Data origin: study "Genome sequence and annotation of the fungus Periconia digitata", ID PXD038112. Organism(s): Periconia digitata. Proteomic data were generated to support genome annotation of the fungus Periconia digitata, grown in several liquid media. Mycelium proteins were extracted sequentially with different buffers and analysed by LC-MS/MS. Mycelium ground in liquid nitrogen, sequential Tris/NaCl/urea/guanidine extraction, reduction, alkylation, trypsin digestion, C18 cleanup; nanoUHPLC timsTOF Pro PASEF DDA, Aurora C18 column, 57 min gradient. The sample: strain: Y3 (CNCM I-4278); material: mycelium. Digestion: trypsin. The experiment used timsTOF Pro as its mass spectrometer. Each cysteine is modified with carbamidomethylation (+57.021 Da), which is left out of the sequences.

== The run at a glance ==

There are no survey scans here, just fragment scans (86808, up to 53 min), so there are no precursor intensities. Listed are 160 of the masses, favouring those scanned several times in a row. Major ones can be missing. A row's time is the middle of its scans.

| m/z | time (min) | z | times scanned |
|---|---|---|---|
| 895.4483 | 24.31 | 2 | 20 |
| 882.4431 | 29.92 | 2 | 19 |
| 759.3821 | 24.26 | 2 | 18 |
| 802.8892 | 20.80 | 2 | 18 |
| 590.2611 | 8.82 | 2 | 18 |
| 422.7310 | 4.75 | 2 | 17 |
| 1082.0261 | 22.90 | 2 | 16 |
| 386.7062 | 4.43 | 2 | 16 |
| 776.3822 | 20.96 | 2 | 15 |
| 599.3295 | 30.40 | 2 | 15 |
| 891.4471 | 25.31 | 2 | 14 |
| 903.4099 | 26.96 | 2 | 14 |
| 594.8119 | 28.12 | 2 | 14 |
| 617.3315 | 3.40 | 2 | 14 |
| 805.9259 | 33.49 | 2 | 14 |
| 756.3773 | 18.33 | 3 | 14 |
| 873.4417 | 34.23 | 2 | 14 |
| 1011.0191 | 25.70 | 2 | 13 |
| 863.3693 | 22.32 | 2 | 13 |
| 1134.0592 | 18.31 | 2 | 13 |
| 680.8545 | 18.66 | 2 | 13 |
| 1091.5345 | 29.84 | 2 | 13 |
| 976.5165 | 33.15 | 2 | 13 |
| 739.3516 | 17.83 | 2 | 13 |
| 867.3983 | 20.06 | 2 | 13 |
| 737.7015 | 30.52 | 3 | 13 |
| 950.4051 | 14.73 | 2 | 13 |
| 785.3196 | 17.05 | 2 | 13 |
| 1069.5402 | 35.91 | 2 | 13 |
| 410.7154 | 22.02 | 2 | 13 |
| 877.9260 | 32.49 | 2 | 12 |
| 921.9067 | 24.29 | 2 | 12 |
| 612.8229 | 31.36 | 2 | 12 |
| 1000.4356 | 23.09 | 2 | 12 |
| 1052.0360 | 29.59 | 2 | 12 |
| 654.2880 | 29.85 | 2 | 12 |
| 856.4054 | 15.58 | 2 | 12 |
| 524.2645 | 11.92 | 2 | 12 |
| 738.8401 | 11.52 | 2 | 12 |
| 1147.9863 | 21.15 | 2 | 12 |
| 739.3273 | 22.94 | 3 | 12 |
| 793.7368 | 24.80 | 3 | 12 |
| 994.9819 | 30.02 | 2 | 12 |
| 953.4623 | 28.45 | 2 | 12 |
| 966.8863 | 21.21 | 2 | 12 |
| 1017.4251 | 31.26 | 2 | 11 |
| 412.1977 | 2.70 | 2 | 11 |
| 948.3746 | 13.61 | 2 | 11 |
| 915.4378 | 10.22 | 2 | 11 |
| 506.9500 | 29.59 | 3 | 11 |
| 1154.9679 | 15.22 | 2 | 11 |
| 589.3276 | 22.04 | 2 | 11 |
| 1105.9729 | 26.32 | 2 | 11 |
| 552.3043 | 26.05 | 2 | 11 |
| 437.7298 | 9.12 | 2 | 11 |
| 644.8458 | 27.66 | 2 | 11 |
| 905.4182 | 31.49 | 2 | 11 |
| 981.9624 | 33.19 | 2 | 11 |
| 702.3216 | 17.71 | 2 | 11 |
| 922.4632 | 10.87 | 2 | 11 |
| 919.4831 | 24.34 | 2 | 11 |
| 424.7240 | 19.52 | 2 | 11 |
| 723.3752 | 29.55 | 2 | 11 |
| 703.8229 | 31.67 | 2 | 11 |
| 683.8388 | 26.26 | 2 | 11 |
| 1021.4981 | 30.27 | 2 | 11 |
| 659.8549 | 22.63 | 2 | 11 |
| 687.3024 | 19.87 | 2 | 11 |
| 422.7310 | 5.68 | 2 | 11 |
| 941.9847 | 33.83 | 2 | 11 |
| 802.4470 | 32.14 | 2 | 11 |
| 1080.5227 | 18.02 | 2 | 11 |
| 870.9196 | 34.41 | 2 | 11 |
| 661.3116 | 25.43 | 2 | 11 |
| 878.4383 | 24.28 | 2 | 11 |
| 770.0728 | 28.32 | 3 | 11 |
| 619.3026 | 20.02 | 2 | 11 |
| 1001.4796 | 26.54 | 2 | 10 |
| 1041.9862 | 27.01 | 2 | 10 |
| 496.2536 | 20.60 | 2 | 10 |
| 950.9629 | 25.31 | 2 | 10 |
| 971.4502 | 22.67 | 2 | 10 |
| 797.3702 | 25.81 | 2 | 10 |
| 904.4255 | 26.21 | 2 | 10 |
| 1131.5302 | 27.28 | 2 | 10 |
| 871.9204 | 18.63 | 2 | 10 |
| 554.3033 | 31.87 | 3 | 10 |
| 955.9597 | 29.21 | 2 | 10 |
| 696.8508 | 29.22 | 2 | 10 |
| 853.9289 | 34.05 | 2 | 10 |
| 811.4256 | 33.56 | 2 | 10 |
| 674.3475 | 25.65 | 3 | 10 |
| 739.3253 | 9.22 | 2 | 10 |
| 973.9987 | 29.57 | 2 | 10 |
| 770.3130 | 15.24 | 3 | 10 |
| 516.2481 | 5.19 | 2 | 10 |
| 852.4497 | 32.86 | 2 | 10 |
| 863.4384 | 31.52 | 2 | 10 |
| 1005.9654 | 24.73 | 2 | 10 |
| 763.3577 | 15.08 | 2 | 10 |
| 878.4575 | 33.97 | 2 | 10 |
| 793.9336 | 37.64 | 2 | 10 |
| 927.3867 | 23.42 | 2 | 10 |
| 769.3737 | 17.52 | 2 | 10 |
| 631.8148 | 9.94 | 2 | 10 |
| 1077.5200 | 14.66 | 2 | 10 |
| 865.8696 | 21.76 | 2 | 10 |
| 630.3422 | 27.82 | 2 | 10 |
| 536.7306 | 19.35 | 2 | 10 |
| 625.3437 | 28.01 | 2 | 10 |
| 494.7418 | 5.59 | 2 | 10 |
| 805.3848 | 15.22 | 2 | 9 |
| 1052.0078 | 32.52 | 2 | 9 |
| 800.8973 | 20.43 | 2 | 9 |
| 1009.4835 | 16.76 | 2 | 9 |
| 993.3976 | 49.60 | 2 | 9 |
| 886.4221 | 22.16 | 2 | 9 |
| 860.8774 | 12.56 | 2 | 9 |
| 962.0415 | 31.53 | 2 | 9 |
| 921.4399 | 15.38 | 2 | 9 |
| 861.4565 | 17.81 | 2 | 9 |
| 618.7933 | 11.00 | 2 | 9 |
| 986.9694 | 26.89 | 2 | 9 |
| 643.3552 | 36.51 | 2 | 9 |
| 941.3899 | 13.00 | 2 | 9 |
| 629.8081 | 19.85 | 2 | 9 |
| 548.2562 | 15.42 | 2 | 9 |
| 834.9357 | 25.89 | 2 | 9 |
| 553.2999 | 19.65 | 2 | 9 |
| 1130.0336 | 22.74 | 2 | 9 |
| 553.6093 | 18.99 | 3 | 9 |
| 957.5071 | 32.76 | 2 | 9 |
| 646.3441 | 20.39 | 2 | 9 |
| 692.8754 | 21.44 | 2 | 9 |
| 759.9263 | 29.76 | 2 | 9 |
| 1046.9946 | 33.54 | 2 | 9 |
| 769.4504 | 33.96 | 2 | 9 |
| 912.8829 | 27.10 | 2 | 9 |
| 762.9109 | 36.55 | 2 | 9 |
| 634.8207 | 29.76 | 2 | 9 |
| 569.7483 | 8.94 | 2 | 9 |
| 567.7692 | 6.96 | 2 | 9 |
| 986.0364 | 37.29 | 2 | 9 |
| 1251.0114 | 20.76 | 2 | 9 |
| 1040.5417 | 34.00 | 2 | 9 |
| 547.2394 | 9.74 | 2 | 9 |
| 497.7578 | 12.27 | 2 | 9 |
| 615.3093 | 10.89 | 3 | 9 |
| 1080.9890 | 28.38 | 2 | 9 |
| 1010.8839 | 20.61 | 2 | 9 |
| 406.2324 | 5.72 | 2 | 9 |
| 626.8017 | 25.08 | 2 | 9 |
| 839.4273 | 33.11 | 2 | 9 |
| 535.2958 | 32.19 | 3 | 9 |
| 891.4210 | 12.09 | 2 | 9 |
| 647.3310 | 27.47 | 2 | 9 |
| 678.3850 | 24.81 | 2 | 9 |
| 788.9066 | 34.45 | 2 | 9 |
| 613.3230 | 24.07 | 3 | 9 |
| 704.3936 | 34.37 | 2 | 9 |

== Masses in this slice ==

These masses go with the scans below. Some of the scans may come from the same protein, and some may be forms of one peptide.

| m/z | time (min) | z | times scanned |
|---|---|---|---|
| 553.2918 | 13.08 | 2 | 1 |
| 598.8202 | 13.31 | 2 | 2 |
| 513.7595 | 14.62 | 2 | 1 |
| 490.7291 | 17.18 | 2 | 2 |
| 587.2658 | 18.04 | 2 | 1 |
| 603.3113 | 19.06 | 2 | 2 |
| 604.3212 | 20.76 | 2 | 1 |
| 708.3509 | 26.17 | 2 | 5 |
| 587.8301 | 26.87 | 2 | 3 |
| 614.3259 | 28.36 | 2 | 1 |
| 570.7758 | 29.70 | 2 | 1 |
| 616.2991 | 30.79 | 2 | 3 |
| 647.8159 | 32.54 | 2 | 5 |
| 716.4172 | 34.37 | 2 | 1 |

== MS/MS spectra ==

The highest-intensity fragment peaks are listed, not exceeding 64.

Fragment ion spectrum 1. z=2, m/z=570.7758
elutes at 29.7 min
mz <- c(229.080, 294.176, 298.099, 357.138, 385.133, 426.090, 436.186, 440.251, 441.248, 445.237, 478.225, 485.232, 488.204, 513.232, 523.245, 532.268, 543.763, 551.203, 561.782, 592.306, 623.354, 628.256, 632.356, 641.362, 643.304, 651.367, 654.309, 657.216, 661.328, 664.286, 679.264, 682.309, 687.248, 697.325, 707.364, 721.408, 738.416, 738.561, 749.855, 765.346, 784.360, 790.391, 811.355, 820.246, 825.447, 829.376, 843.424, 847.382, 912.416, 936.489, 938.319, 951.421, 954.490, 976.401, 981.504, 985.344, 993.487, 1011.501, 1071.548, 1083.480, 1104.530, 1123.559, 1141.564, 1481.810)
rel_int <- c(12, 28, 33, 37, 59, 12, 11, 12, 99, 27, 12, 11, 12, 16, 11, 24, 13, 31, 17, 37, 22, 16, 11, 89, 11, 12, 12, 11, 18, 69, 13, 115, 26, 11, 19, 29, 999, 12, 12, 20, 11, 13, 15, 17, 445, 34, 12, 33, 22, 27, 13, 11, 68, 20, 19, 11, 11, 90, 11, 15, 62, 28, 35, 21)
Match: EGESPSLFFK
Reliability: firm
Competing matches: nothing close
Protein: Large ribosomal subunit protein uL15/eL18 domain-containing protein (PDIGIT_LOCUS5269, A0A9W4UDD0)
Annotation: 441.248 is y3, 641.362 is y5, 738.416 is y6, 825.447 is y7, 954.490 is y8, 1011.501 is y9, 847.382 is b8, 623.354 is y5-H2O, 298.099 is b3-H2O, 385.133 is b4-H2O, 829.376 is b8-H2O

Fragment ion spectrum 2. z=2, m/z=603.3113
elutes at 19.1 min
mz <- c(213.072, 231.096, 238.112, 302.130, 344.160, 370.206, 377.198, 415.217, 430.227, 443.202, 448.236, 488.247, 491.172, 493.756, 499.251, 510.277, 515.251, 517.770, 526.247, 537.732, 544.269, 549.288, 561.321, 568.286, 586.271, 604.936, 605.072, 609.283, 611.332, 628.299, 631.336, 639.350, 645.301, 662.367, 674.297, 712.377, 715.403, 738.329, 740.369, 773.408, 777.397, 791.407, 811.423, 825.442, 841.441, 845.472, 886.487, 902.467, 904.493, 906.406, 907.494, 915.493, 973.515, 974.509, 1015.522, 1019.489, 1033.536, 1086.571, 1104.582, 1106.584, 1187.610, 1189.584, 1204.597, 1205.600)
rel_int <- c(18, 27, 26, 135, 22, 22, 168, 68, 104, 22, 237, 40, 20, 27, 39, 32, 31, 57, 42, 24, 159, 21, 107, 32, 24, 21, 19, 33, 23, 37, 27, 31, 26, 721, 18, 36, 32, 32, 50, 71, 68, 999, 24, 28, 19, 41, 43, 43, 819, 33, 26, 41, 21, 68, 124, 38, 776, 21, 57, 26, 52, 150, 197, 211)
Match: TAELETIATEK
Reliability: firm
Competing matches: nothing close
Protein: FAD-binding PCMH-type domain-containing protein (PDIGIT_LOCUS2722, A0A9W4U5B7)
Annotation: 377.198 is y3, 448.236 is y4, 561.321 is y5, 662.367 is y6, 791.407 is y7, 904.493 is y8, 1033.536 is y9, 1104.582 is y10, 302.130 is b3, 415.217 is b4, 645.301 is b6, 430.227 is y4-H2O, 773.408 is y7-H2O, 886.487 is y8-H2O, 1015.522 is y9-H2O, 1086.571 is y10-H2O, 544.269 is y10-NH3^2+, 526.247 is b5-H2O, 740.369 is b7-H2O, 811.423 is b8-H2O, 231.096 is int ET

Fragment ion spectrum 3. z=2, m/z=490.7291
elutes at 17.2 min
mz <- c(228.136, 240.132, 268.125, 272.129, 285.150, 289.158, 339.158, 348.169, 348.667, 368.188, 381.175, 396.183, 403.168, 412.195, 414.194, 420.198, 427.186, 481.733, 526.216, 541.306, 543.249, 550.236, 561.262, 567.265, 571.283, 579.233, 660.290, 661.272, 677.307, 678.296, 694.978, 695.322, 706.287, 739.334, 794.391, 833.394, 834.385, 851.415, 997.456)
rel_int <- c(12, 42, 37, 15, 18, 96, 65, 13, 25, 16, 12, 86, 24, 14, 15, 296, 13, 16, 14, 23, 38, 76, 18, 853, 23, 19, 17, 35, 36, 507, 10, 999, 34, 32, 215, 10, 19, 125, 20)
Match: EGVQFMNR
Reliability: firm
Competing matches: nothing close
Protein: SecE/sec61-gamma protein (PDIGIT_LOCUS8706, A0A9W4UII0)
Annotation: 289.158 is y2, 420.198 is y3, 567.265 is y4, 695.322 is y5, 348.169 is y5^2+, 794.391 is y6, 851.415 is y7, 414.194 is b4, 561.262 is b5, 272.129 is y2-NH3, 403.168 is y3-NH3, 550.236 is y4-NH3, 678.296 is y5-NH3, 834.385 is y7-NH3, 268.125 is b3-H2O, 396.183 is b4-H2O, 543.249 is b5-H2O

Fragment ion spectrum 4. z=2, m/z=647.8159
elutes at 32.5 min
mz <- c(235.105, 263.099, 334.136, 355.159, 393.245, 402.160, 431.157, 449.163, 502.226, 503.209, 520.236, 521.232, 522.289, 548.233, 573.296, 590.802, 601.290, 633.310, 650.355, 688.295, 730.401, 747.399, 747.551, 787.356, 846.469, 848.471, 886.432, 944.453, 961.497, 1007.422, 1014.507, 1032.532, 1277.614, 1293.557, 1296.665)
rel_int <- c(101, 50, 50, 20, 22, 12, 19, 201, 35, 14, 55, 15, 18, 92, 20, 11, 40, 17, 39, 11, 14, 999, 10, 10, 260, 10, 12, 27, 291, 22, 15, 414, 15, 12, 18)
Match: DFADVPQEFVK
Reliability: firm
Competing matches: nothing close
Protein: SecE/sec61-gamma protein (PDIGIT_LOCUS8706, A0A9W4UII0)
Annotation: 393.245 is y3, 522.289 is y4, 650.355 is y5, 747.399 is y6, 846.469 is y7, 961.497 is y8, 1032.532 is y9, 263.099 is b2, 334.136 is b3, 449.163 is b4, 548.233 is b5, 633.310 is y5-NH3, 944.453 is y8-NH3, 1014.507 is y9-H2O, 431.157 is b4-H2O, 235.105 is a2, 520.236 is a5, 355.159 is int PQE, 502.226 is int PQEF, 601.290 is int PQEFV

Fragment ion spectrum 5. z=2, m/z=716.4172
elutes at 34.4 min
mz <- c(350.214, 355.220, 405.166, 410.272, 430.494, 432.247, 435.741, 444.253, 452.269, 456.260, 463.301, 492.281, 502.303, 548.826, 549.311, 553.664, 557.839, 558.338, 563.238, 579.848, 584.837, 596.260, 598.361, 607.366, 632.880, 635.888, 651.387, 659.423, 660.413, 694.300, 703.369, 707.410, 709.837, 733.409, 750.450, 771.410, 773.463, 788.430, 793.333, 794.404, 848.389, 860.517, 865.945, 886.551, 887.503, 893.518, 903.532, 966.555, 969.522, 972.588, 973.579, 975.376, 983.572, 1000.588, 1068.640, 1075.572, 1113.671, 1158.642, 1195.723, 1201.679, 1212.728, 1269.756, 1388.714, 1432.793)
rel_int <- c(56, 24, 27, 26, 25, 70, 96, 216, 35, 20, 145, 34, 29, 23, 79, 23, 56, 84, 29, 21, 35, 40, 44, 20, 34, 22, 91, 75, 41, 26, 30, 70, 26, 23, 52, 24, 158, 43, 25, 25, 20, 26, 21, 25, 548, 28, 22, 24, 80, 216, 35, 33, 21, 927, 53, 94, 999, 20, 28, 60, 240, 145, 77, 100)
Match: LVHIPVNNILVGGS
Reliability: firm
Competing matches: nothing close
Protein: SecE/sec61-gamma protein (PDIGIT_LOCUS8706, A0A9W4UII0)
Annotation: 432.247 is y5, 969.522 is y10, 350.214 is b3, 463.301 is b4, 659.423 is b6, 773.463 is b7, 887.503 is b8, 444.253 is b8^2+, 1000.588 is b9, 1113.671 is b10, 1212.728 is b11, 1269.756 is b12, 1201.679 is y12-H2O, 435.741 is b8-NH3^2+, 983.572 is b9-NH3, 492.281 is b9-NH3^2+, 548.826 is b10-NH3^2+, 1195.723 is b11-NH3, 598.361 is b11-NH3^2+, 972.588 is a9, 707.410 is parent-H2O^2+

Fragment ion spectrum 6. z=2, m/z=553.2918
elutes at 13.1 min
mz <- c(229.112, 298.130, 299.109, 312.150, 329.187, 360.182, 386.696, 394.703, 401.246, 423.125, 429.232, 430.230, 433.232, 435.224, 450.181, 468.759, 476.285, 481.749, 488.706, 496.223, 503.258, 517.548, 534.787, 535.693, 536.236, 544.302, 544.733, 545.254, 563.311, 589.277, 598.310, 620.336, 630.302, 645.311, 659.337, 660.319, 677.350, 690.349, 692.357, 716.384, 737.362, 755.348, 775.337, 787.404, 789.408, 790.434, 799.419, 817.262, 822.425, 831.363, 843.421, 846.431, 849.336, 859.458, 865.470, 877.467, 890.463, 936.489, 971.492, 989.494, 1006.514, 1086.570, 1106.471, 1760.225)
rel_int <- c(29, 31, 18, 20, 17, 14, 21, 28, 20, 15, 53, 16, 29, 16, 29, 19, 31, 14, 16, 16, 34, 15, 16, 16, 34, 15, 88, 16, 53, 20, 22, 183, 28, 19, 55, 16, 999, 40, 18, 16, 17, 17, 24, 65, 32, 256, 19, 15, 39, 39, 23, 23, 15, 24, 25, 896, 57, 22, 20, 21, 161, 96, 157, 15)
Match: VESLGGSVTTR
Reliability: firm
Competing matches: nothing close
Protein: Large ribosomal subunit protein uL15/eL18 domain-containing protein (PDIGIT_LOCUS5269, A0A9W4UDD0)
Annotation: 476.285 is y4, 563.311 is y5, 620.336 is y6, 677.350 is y7, 790.434 is y8, 877.467 is y9, 1006.514 is y10, 429.232 is b4, 630.302 is b7, 360.182 is y3-NH3, 659.337 is y7-H2O, 660.319 is y7-NH3, 859.458 is y9-H2O, 430.230 is y9-H2O^2+, 989.494 is y10-NH3

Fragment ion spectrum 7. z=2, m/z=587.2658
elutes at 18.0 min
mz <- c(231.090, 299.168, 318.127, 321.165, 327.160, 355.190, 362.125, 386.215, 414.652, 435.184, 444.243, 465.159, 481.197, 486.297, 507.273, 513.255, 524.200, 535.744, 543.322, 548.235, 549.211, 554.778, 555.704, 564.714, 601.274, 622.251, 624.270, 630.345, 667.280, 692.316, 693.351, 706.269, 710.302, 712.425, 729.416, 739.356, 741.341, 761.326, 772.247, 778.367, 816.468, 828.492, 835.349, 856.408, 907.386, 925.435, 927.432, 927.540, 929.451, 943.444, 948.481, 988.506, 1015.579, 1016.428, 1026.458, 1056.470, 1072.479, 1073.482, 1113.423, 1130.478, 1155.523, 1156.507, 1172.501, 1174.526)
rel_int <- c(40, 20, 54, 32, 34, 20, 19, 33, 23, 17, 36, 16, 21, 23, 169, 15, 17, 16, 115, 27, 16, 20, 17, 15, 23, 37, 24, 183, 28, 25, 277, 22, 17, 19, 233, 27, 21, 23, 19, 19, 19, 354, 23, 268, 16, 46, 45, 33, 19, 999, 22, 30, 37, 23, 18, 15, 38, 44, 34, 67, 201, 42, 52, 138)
Match: TESYWSVSSK
Reliability: firm
Competing matches: nothing close
Protein: FAD-binding PCMH-type domain-containing protein (PDIGIT_LOCUS2722, A0A9W4U5B7)
Annotation: 507.273 is y5, 693.351 is y6, 856.408 is y7, 943.444 is y8, 1072.479 is y9, 318.127 is b3, 481.197 is b4, 925.435 is y8-H2O, 835.349 is b7-H2O, 1073.482 is y9 iso1
Probable second peptide in the scan: ASSVVVSGTPIR/2 at m/z 586.83, with 444.243 is b5, 486.297 is y4, 543.322 is y5, 630.345 is b7, 729.416 is y7, 828.492 is y8

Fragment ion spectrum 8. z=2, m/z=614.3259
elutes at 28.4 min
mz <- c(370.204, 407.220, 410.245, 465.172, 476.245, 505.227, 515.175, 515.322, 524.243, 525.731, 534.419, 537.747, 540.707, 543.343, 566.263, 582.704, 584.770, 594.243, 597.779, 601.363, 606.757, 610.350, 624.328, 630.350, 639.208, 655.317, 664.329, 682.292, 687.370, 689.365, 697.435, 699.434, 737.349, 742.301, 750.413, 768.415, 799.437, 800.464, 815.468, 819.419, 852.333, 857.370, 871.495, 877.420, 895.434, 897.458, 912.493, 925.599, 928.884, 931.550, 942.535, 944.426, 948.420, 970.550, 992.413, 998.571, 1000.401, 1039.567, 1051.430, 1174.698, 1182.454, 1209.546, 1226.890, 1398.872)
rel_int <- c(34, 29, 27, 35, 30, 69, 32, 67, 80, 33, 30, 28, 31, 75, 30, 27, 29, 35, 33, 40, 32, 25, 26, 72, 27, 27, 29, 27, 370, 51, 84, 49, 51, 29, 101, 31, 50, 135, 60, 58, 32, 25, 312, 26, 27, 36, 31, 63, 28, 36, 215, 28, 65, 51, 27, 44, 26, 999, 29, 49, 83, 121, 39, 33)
Match: GMPAAIGDVQIR
Reliability: firm
Competing matches: nothing close
Protein: Autophagy-related protein 16 domain-containing protein (PDIGIT_LOCUS5422, A0A9W4UBN0)
Annotation: 515.322 is y4, 630.350 is y5, 687.370 is y6, 800.464 is y7, 871.495 is y8, 942.535 is y9, 1039.567 is y10

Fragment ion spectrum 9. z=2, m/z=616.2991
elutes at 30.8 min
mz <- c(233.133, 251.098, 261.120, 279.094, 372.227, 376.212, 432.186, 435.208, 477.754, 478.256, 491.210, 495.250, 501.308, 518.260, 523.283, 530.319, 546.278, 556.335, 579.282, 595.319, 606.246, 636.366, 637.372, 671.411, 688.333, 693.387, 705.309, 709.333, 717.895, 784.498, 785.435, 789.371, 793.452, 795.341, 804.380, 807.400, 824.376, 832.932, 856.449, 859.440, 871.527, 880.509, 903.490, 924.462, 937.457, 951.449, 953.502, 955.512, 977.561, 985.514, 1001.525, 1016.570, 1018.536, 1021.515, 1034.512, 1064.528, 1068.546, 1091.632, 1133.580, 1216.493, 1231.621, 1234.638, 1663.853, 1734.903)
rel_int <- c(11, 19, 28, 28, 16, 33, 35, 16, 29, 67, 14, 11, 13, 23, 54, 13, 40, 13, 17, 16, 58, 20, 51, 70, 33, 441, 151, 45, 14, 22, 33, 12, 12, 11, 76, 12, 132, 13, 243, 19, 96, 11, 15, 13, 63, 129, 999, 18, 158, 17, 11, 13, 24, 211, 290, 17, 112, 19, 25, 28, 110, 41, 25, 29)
Match: YDPYGLFQTK
Reliability: firm
Competing matches: nothing close
Protein: FAD-binding PCMH-type domain-containing protein (PDIGIT_LOCUS2722, A0A9W4U5B7)
Annotation: 376.212 is y3, 523.283 is y4, 636.366 is y5, 693.387 is y6, 856.449 is y7, 953.502 is y8, 279.094 is b2, 251.098 is a2, 261.120 is int PY

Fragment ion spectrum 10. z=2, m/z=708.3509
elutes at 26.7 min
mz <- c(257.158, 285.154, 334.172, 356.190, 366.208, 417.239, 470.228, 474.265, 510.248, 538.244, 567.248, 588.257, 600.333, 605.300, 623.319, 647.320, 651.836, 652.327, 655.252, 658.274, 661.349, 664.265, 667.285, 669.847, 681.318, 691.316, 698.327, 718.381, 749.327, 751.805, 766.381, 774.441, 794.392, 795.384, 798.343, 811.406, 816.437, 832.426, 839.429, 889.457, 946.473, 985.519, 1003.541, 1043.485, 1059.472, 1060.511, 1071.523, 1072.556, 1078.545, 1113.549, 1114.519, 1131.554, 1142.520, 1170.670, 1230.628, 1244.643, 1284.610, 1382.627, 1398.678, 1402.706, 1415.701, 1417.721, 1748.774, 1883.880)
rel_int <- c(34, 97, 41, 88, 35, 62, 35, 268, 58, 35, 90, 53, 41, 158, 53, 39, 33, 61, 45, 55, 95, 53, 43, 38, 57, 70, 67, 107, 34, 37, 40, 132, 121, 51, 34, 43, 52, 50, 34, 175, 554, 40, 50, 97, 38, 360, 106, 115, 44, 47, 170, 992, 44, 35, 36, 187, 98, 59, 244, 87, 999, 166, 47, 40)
Match: NGLANGGNIMGLER
Reliability: firm
Competing matches: nothing close
Protein: FAD-binding PCMH-type domain-containing protein (PDIGIT_LOCUS2722, A0A9W4U5B7)
Annotation: 417.239 is y3, 474.265 is y4, 605.300 is y5, 718.381 is y6, 832.426 is y7, 889.457 is y8, 946.473 is y9, 1060.511 is y10, 1131.554 is y11, 1244.643 is y12, 285.154 is b3, 356.190 is b4, 470.228 is b5, 698.327 is b8, 811.406 is b9, 1043.485 is y10-NH3, 1113.549 is y11-H2O, 1114.519 is y11-NH3, 1284.610 is y13-NH3, 567.248 is b7-NH3, 794.392 is b9-NH3, 257.158 is a3, 1415.701 is parent

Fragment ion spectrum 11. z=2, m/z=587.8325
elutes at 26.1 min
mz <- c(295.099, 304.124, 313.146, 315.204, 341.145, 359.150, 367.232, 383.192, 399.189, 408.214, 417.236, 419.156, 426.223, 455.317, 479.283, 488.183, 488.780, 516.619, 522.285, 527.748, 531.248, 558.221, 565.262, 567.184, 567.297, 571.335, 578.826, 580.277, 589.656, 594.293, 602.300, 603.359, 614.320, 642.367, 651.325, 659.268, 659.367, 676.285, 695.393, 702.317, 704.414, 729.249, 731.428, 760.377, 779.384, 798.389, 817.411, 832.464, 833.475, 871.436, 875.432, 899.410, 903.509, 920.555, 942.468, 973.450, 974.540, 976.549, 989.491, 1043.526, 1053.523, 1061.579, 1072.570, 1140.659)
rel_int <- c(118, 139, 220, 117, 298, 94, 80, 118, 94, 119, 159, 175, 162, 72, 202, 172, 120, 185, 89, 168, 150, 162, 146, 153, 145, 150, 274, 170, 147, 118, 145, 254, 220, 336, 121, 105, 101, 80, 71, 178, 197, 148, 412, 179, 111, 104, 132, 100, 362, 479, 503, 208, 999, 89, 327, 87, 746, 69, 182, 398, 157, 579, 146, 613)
Match: LSAATAELSALK
Reliability: good
Competing matches: nothing close
Protein: Autophagy-related protein 16 domain-containing protein (PDIGIT_LOCUS5422, A0A9W4UBN0)
Annotation: 731.428 is y7, 832.464 is y8, 903.509 is y9, 974.540 is y10, 1061.579 is y11, 642.367 is y6-H2O, 522.285 is y11-H2O^2+, 578.826 is parent-H2O^2+

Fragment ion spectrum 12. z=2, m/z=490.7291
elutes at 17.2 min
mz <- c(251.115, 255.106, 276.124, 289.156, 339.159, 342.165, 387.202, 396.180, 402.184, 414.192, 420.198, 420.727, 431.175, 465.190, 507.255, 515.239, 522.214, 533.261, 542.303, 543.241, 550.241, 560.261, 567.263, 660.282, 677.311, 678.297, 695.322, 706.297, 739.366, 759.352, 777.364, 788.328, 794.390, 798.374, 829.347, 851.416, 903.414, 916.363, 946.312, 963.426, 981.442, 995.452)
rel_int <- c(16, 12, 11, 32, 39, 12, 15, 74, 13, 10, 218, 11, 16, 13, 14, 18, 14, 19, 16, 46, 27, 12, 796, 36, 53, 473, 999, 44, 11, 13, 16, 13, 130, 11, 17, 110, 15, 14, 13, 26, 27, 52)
The same precursor as scan 3 and at about the same time. Recurring here: scan 3's b4, y2, y3, y4, y5, y6 and y7.
Match: EGVQFMNR
Reliability: firm
Competing matches: nothing close
Protein: SecE/sec61-gamma protein (PDIGIT_LOCUS8706, A0A9W4UII0)
Annotation: 289.156 is y2, 420.198 is y3, 567.263 is y4, 695.322 is y5, 794.390 is y6, 851.416 is y7, 414.192 is b4, 550.241 is y4-NH3, 678.297 is y5-NH3, 777.364 is y6-NH3, 396.180 is b4-H2O, 788.328 is b7-H2O

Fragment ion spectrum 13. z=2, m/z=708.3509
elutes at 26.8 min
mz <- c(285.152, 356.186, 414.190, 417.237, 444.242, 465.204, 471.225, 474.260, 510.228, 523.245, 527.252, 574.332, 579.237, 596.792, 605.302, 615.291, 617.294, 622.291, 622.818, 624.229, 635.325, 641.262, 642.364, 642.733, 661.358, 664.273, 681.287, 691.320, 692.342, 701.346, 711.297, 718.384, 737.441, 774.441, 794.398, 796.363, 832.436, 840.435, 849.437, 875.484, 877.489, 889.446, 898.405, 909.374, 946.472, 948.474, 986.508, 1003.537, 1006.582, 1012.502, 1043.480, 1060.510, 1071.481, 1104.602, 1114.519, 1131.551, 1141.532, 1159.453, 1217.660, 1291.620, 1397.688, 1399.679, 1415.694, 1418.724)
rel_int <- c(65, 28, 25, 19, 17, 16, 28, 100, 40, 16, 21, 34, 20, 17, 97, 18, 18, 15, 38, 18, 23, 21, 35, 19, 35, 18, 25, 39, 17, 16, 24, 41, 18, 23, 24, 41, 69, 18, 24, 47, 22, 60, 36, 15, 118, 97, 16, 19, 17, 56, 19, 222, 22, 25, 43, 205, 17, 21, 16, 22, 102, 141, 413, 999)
Same precursor as scan 10 and at about the same time. The peaks in common include that scan's y4, y5, y6, y7, y8, y9, y10 and y11.
Match: NGLANGGNIMGLER
Reliability: firm
Competing matches: nothing close
Protein: FAD-binding PCMH-type domain-containing protein (PDIGIT_LOCUS2722, A0A9W4U5B7)
Annotation: 417.237 is y3, 474.260 is y4, 605.302 is y5, 718.384 is y6, 832.436 is y7, 889.446 is y8, 946.472 is y9, 1060.510 is y10, 1131.551 is y11, 622.818 is y12^2+, 285.152 is b3, 356.186 is b4, 527.252 is b6, 1043.480 is y10-NH3, 1114.519 is y11-NH3, 510.228 is b6-NH3, 681.287 is b8-NH3, 1415.694 is parent
Probable second peptide in the scan: VVITQTISGTGALR/2 at m/z 708.41, with 661.358 is y7, 774.441 is y8, 875.484 is y9, 1003.537 is y10

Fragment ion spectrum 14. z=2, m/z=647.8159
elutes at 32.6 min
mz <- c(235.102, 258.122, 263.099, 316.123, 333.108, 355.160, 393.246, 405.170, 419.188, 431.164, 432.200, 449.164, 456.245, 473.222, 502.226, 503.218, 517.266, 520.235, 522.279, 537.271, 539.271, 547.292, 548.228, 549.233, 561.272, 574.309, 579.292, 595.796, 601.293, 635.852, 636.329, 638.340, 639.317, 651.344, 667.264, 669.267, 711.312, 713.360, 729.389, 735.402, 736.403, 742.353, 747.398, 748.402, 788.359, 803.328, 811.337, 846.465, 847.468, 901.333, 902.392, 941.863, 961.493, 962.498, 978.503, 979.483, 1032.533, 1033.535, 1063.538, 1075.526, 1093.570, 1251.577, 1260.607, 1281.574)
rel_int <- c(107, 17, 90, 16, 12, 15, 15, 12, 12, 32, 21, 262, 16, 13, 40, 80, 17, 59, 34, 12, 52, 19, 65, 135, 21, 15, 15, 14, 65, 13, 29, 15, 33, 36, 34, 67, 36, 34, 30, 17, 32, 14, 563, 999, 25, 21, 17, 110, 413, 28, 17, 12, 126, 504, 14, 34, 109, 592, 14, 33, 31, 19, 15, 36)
Same precursor as scan 4 and at about the same time. The peaks in common include that scan's b2, b4, b5, y3, y6, y7, y8 and y9.
Match: DFADVPQEFVK
Reliability: firm
Competing matches: nothing close
Protein: SecE/sec61-gamma protein (PDIGIT_LOCUS8706, A0A9W4UII0)
Annotation: 393.246 is y3, 747.398 is y6, 846.465 is y7, 961.493 is y8, 1032.533 is y9, 263.099 is b2, 449.164 is b4, 548.228 is b5, 902.392 is b8, 729.389 is y6-H2O, 316.123 is b3-H2O, 235.102 is a2, 520.235 is a5, 355.160 is int PQE, 502.226 is int PQEF, 601.293 is int PQEFV

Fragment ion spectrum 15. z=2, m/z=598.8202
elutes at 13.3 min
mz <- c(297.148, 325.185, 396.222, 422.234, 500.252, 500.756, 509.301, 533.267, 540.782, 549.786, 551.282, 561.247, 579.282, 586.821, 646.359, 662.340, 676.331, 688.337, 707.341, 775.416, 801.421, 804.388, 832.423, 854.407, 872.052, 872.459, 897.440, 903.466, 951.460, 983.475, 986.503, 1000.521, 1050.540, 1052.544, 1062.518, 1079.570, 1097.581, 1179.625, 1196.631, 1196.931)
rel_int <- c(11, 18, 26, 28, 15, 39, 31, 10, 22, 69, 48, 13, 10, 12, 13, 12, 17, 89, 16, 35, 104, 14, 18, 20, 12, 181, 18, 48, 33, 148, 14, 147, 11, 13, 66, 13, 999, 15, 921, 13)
Match: VPQALHEGAFK
Reliability: firm
Competing matches: nothing close
Protein: TPR domain protein (PDIGIT_LOCUS1911, A0A9W4U5Q3)
Annotation: 422.234 is y4, 551.282 is y5, 688.337 is y6, 801.421 is y7, 872.459 is y8, 1000.521 is y9, 500.756 is y9^2+, 1097.581 is y10, 325.185 is b3, 396.222 is b4, 509.301 is b5, 646.359 is b6, 775.416 is b7, 832.423 is b8, 903.466 is b9, 1050.540 is b10, 533.267 is y5-H2O, 983.475 is y9-NH3, 1079.570 is y10-H2O, 540.782 is y10-NH3^2+, 1196.631 is parent

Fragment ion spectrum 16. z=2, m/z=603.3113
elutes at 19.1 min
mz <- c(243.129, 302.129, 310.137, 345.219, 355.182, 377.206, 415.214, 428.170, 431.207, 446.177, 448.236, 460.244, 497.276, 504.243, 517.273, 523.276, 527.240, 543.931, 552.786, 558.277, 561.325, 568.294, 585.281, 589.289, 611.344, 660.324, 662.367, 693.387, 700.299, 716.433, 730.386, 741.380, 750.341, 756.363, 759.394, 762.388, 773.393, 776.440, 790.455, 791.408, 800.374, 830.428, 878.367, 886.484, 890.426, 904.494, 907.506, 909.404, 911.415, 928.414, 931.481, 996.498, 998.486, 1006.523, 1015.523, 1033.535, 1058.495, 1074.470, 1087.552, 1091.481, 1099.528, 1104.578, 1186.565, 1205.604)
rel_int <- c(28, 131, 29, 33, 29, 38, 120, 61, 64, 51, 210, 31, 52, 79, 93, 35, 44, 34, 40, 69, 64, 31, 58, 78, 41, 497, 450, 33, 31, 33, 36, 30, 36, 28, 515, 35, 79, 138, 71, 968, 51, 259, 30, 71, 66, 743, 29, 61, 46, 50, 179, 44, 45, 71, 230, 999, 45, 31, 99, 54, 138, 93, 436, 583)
The same precursor as scan 2 and at about the same time. The peaks in common include scan 2's y3, y4, y5, y6, y7, y8, y9 and y10.
Match: TAELETIATEK
Reliability: firm
Competing matches: nothing close
Protein: FAD-binding PCMH-type domain-containing protein (PDIGIT_LOCUS2722, A0A9W4U5B7)
Annotation: 377.206 is y3, 448.236 is y4, 561.325 is y5, 662.367 is y6, 791.408 is y7, 904.494 is y8, 1033.535 is y9, 517.273 is y9^2+, 1104.578 is y10, 552.786 is y10^2+, 302.129 is b3, 415.214 is b4, 431.207 is y4-NH3, 773.393 is y7-H2O, 886.484 is y8-H2O, 1015.523 is y9-H2O, 1087.552 is y10-NH3

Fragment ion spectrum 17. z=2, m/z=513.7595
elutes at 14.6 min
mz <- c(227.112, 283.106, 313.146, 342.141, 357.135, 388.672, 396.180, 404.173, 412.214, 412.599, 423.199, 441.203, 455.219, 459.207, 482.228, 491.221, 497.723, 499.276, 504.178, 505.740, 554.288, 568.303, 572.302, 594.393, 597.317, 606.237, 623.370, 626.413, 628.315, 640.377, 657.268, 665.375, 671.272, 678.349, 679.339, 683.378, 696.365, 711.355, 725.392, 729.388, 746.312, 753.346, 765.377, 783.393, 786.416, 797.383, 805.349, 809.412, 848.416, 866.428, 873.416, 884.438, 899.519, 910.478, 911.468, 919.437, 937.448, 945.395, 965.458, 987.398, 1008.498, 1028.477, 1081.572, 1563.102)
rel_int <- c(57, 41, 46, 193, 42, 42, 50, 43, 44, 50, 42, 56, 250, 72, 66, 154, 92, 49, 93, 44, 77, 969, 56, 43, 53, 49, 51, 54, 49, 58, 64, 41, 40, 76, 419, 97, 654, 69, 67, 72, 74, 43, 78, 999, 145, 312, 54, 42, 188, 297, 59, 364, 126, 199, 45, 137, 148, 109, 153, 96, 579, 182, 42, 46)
Match: AATSQLIDAH
Reliability: firm
Competing matches: nothing close
Protein: FAD-binding PCMH-type domain-containing protein (PDIGIT_LOCUS2722, A0A9W4U5B7)
Annotation: 227.112 is y2, 342.141 is y3, 455.219 is y4, 568.303 is y5, 696.365 is y6, 783.393 is y7, 884.438 is y8, 459.207 is b5, 572.302 is b6, 678.349 is y6-H2O, 679.339 is y6-NH3, 765.377 is y7-H2O, 866.428 is y8-H2O, 937.448 is y9-H2O, 313.146 is b4-H2O, 441.203 is b5-H2O, 554.288 is b6-H2O

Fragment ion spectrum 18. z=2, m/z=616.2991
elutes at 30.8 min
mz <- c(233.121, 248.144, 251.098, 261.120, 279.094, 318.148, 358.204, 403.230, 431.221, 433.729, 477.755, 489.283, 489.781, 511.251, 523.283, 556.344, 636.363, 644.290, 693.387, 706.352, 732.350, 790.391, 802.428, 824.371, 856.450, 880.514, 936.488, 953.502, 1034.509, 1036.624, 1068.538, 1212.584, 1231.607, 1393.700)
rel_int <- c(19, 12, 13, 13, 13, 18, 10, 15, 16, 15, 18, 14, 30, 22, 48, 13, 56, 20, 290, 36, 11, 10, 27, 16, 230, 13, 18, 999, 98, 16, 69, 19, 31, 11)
The same precursor as scan 9 and at about the same time. Shared peaks include that scan's b2, y4, y5, y6, y7 and y8.
Match: YDPYGLFQTK
Reliability: firm
Competing matches: nothing close
Protein: FAD-binding PCMH-type domain-containing protein (PDIGIT_LOCUS2722, A0A9W4U5B7)
Annotation: 523.283 is y4, 636.363 is y5, 693.387 is y6, 856.450 is y7, 953.502 is y8, 279.094 is b2, 358.204 is y3-H2O, 251.098 is a2, 261.120 is int PY, 706.352 is int PYGLFQ

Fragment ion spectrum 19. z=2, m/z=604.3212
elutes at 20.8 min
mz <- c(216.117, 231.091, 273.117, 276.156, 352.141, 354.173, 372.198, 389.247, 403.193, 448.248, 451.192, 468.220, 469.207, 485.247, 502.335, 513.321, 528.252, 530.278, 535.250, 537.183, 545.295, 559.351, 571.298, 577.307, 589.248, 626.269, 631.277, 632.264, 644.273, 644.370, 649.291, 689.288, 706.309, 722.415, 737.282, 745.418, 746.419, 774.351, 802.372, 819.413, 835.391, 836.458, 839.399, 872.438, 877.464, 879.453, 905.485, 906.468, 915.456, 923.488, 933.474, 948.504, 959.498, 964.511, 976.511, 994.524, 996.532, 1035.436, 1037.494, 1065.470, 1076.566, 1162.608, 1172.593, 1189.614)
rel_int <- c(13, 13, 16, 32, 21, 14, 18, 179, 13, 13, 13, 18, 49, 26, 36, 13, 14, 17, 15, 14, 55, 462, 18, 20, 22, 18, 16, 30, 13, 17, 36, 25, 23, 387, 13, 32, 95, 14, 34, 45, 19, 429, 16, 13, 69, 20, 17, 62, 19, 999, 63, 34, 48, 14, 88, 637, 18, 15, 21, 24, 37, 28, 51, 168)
Match: GGVASNYGIITR
Reliability: firm
Competing matches: nothing close
Protein: FAD-binding PCMH-type domain-containing protein (PDIGIT_LOCUS2722, A0A9W4U5B7)
Annotation: 389.247 is y3, 502.335 is y4, 559.351 is y5, 722.415 is y6, 836.458 is y7, 923.488 is y8, 994.524 is y9, 649.291 is b7, 706.309 is b8, 905.485 is y8-H2O, 906.468 is y8-NH3, 976.511 is y9-H2O, 1076.566 is y10-NH3, 354.173 is b5-H2O, 468.220 is b6-H2O, 469.207 is b6-NH3, 631.277 is b7-H2O, 632.264 is b7-NH3, 689.288 is b8-NH3, 802.372 is b9-NH3, 915.456 is b10-NH3, 273.117 is int ASN

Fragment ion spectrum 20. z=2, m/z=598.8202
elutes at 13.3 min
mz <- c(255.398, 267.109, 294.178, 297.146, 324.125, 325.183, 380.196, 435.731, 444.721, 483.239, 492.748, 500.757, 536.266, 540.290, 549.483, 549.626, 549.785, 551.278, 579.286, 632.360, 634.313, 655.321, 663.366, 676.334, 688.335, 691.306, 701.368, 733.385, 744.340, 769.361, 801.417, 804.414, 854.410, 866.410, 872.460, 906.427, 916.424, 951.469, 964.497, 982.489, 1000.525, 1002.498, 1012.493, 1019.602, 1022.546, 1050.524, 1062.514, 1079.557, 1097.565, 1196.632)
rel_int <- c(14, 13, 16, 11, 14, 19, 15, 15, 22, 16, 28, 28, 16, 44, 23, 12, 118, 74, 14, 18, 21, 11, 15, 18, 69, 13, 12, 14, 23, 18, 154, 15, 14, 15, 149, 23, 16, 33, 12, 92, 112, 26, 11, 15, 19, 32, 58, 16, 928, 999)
The same precursor as scan 15 and at about the same time. Recurring here: that scan's b10, y5, y6, y7, y8, y9, y9^2+ and y10.
Match: VPQALHEGAFK
Reliability: firm
Competing matches: nothing close
Protein: TPR domain protein (PDIGIT_LOCUS1911, A0A9W4U5Q3)
Annotation: 294.178 is y2, 551.278 is y5, 688.335 is y6, 801.417 is y7, 872.460 is y8, 1000.525 is y9, 500.757 is y9^2+, 1097.565 is y10, 325.183 is b3, 1050.524 is b10, 982.489 is y9-H2O, 1079.557 is y10-H2O, 1196.632 is parent, 324.125 is int HEG, 676.334 is int PQALHE

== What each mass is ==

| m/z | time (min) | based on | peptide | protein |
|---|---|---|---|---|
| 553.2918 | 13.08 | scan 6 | VESLGGSVTTR | Large ribosomal subunit protein uL15/eL18 domain-containing protein (A0A9W4UDD0) |
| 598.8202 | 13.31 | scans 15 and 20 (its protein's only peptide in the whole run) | VPQALHEGAFK | TPR domain protein (A0A9W4U5Q3) (rests on one peptide) |
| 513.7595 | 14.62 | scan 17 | AATSQLIDAH | FAD-binding PCMH-type domain-containing protein (A0A9W4U5B7) |
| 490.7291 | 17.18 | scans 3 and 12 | EGVQFMNR | SecE/sec61-gamma protein (A0A9W4UII0) |
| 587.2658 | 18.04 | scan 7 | TESYWSVSSK | FAD-binding PCMH-type domain-containing protein (A0A9W4U5B7) |
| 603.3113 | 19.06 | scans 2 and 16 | TAELETIATEK | FAD-binding PCMH-type domain-containing protein (A0A9W4U5B7) |
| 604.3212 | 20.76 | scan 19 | GGVASNYGIITR | FAD-binding PCMH-type domain-containing protein (A0A9W4U5B7) |
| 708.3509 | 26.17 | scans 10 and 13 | NGLANGGNIMGLER | FAD-binding PCMH-type domain-containing protein (A0A9W4U5B7) |
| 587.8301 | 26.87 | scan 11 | LSAATAELSALK | Autophagy-related protein 16 domain-containing protein (A0A9W4UBN0) |
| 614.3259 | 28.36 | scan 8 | GMPAAIGDVQIR | Autophagy-related protein 16 domain-containing protein (A0A9W4UBN0) |
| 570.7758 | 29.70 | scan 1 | EGESPSLFFK | Large ribosomal subunit protein uL15/eL18 domain-containing protein (A0A9W4UDD0) |
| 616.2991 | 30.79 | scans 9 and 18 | YDPYGLFQTK | FAD-binding PCMH-type domain-containing protein (A0A9W4U5B7) |
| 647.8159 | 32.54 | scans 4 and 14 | DFADVPQEFVK | SecE/sec61-gamma protein (A0A9W4UII0) |
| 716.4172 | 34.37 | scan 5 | LVHIPVNNILVGGS | SecE/sec61-gamma protein (A0A9W4UII0) |

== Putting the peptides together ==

- Scans 1 and 6: 2 peptides of Large ribosomal subunit protein uL15/eL18 domain-containing protein (PDIGIT_LOCUS5269, A0A9W4UDD0). These scans cover residues 184-194 and 305-314 of its 342 residues.
- Scans 2, 7, 9, 10, 13, 16, 17, 18 and 19: 6 peptides of FAD-binding PCMH-type domain-containing protein (PDIGIT_LOCUS2722, A0A9W4U5B7). These scans cover residues 53-62, 220-231, 252-261, 393-406, 422-432 and 484-493 of its 508 residues.
- Scans 3, 4, 5, 12 and 14: 3 peptides of SecE/sec61-gamma protein (PDIGIT_LOCUS8706, A0A9W4UII0). These scans cover residues 6-24 and 56-69 of its 69 residues.
- Scans 8 and 11: 2 peptides of Autophagy-related protein 16 domain-containing protein (PDIGIT_LOCUS5422, A0A9W4UBN0). These scans cover residues 71-82 and 99-110 of its 206 residues.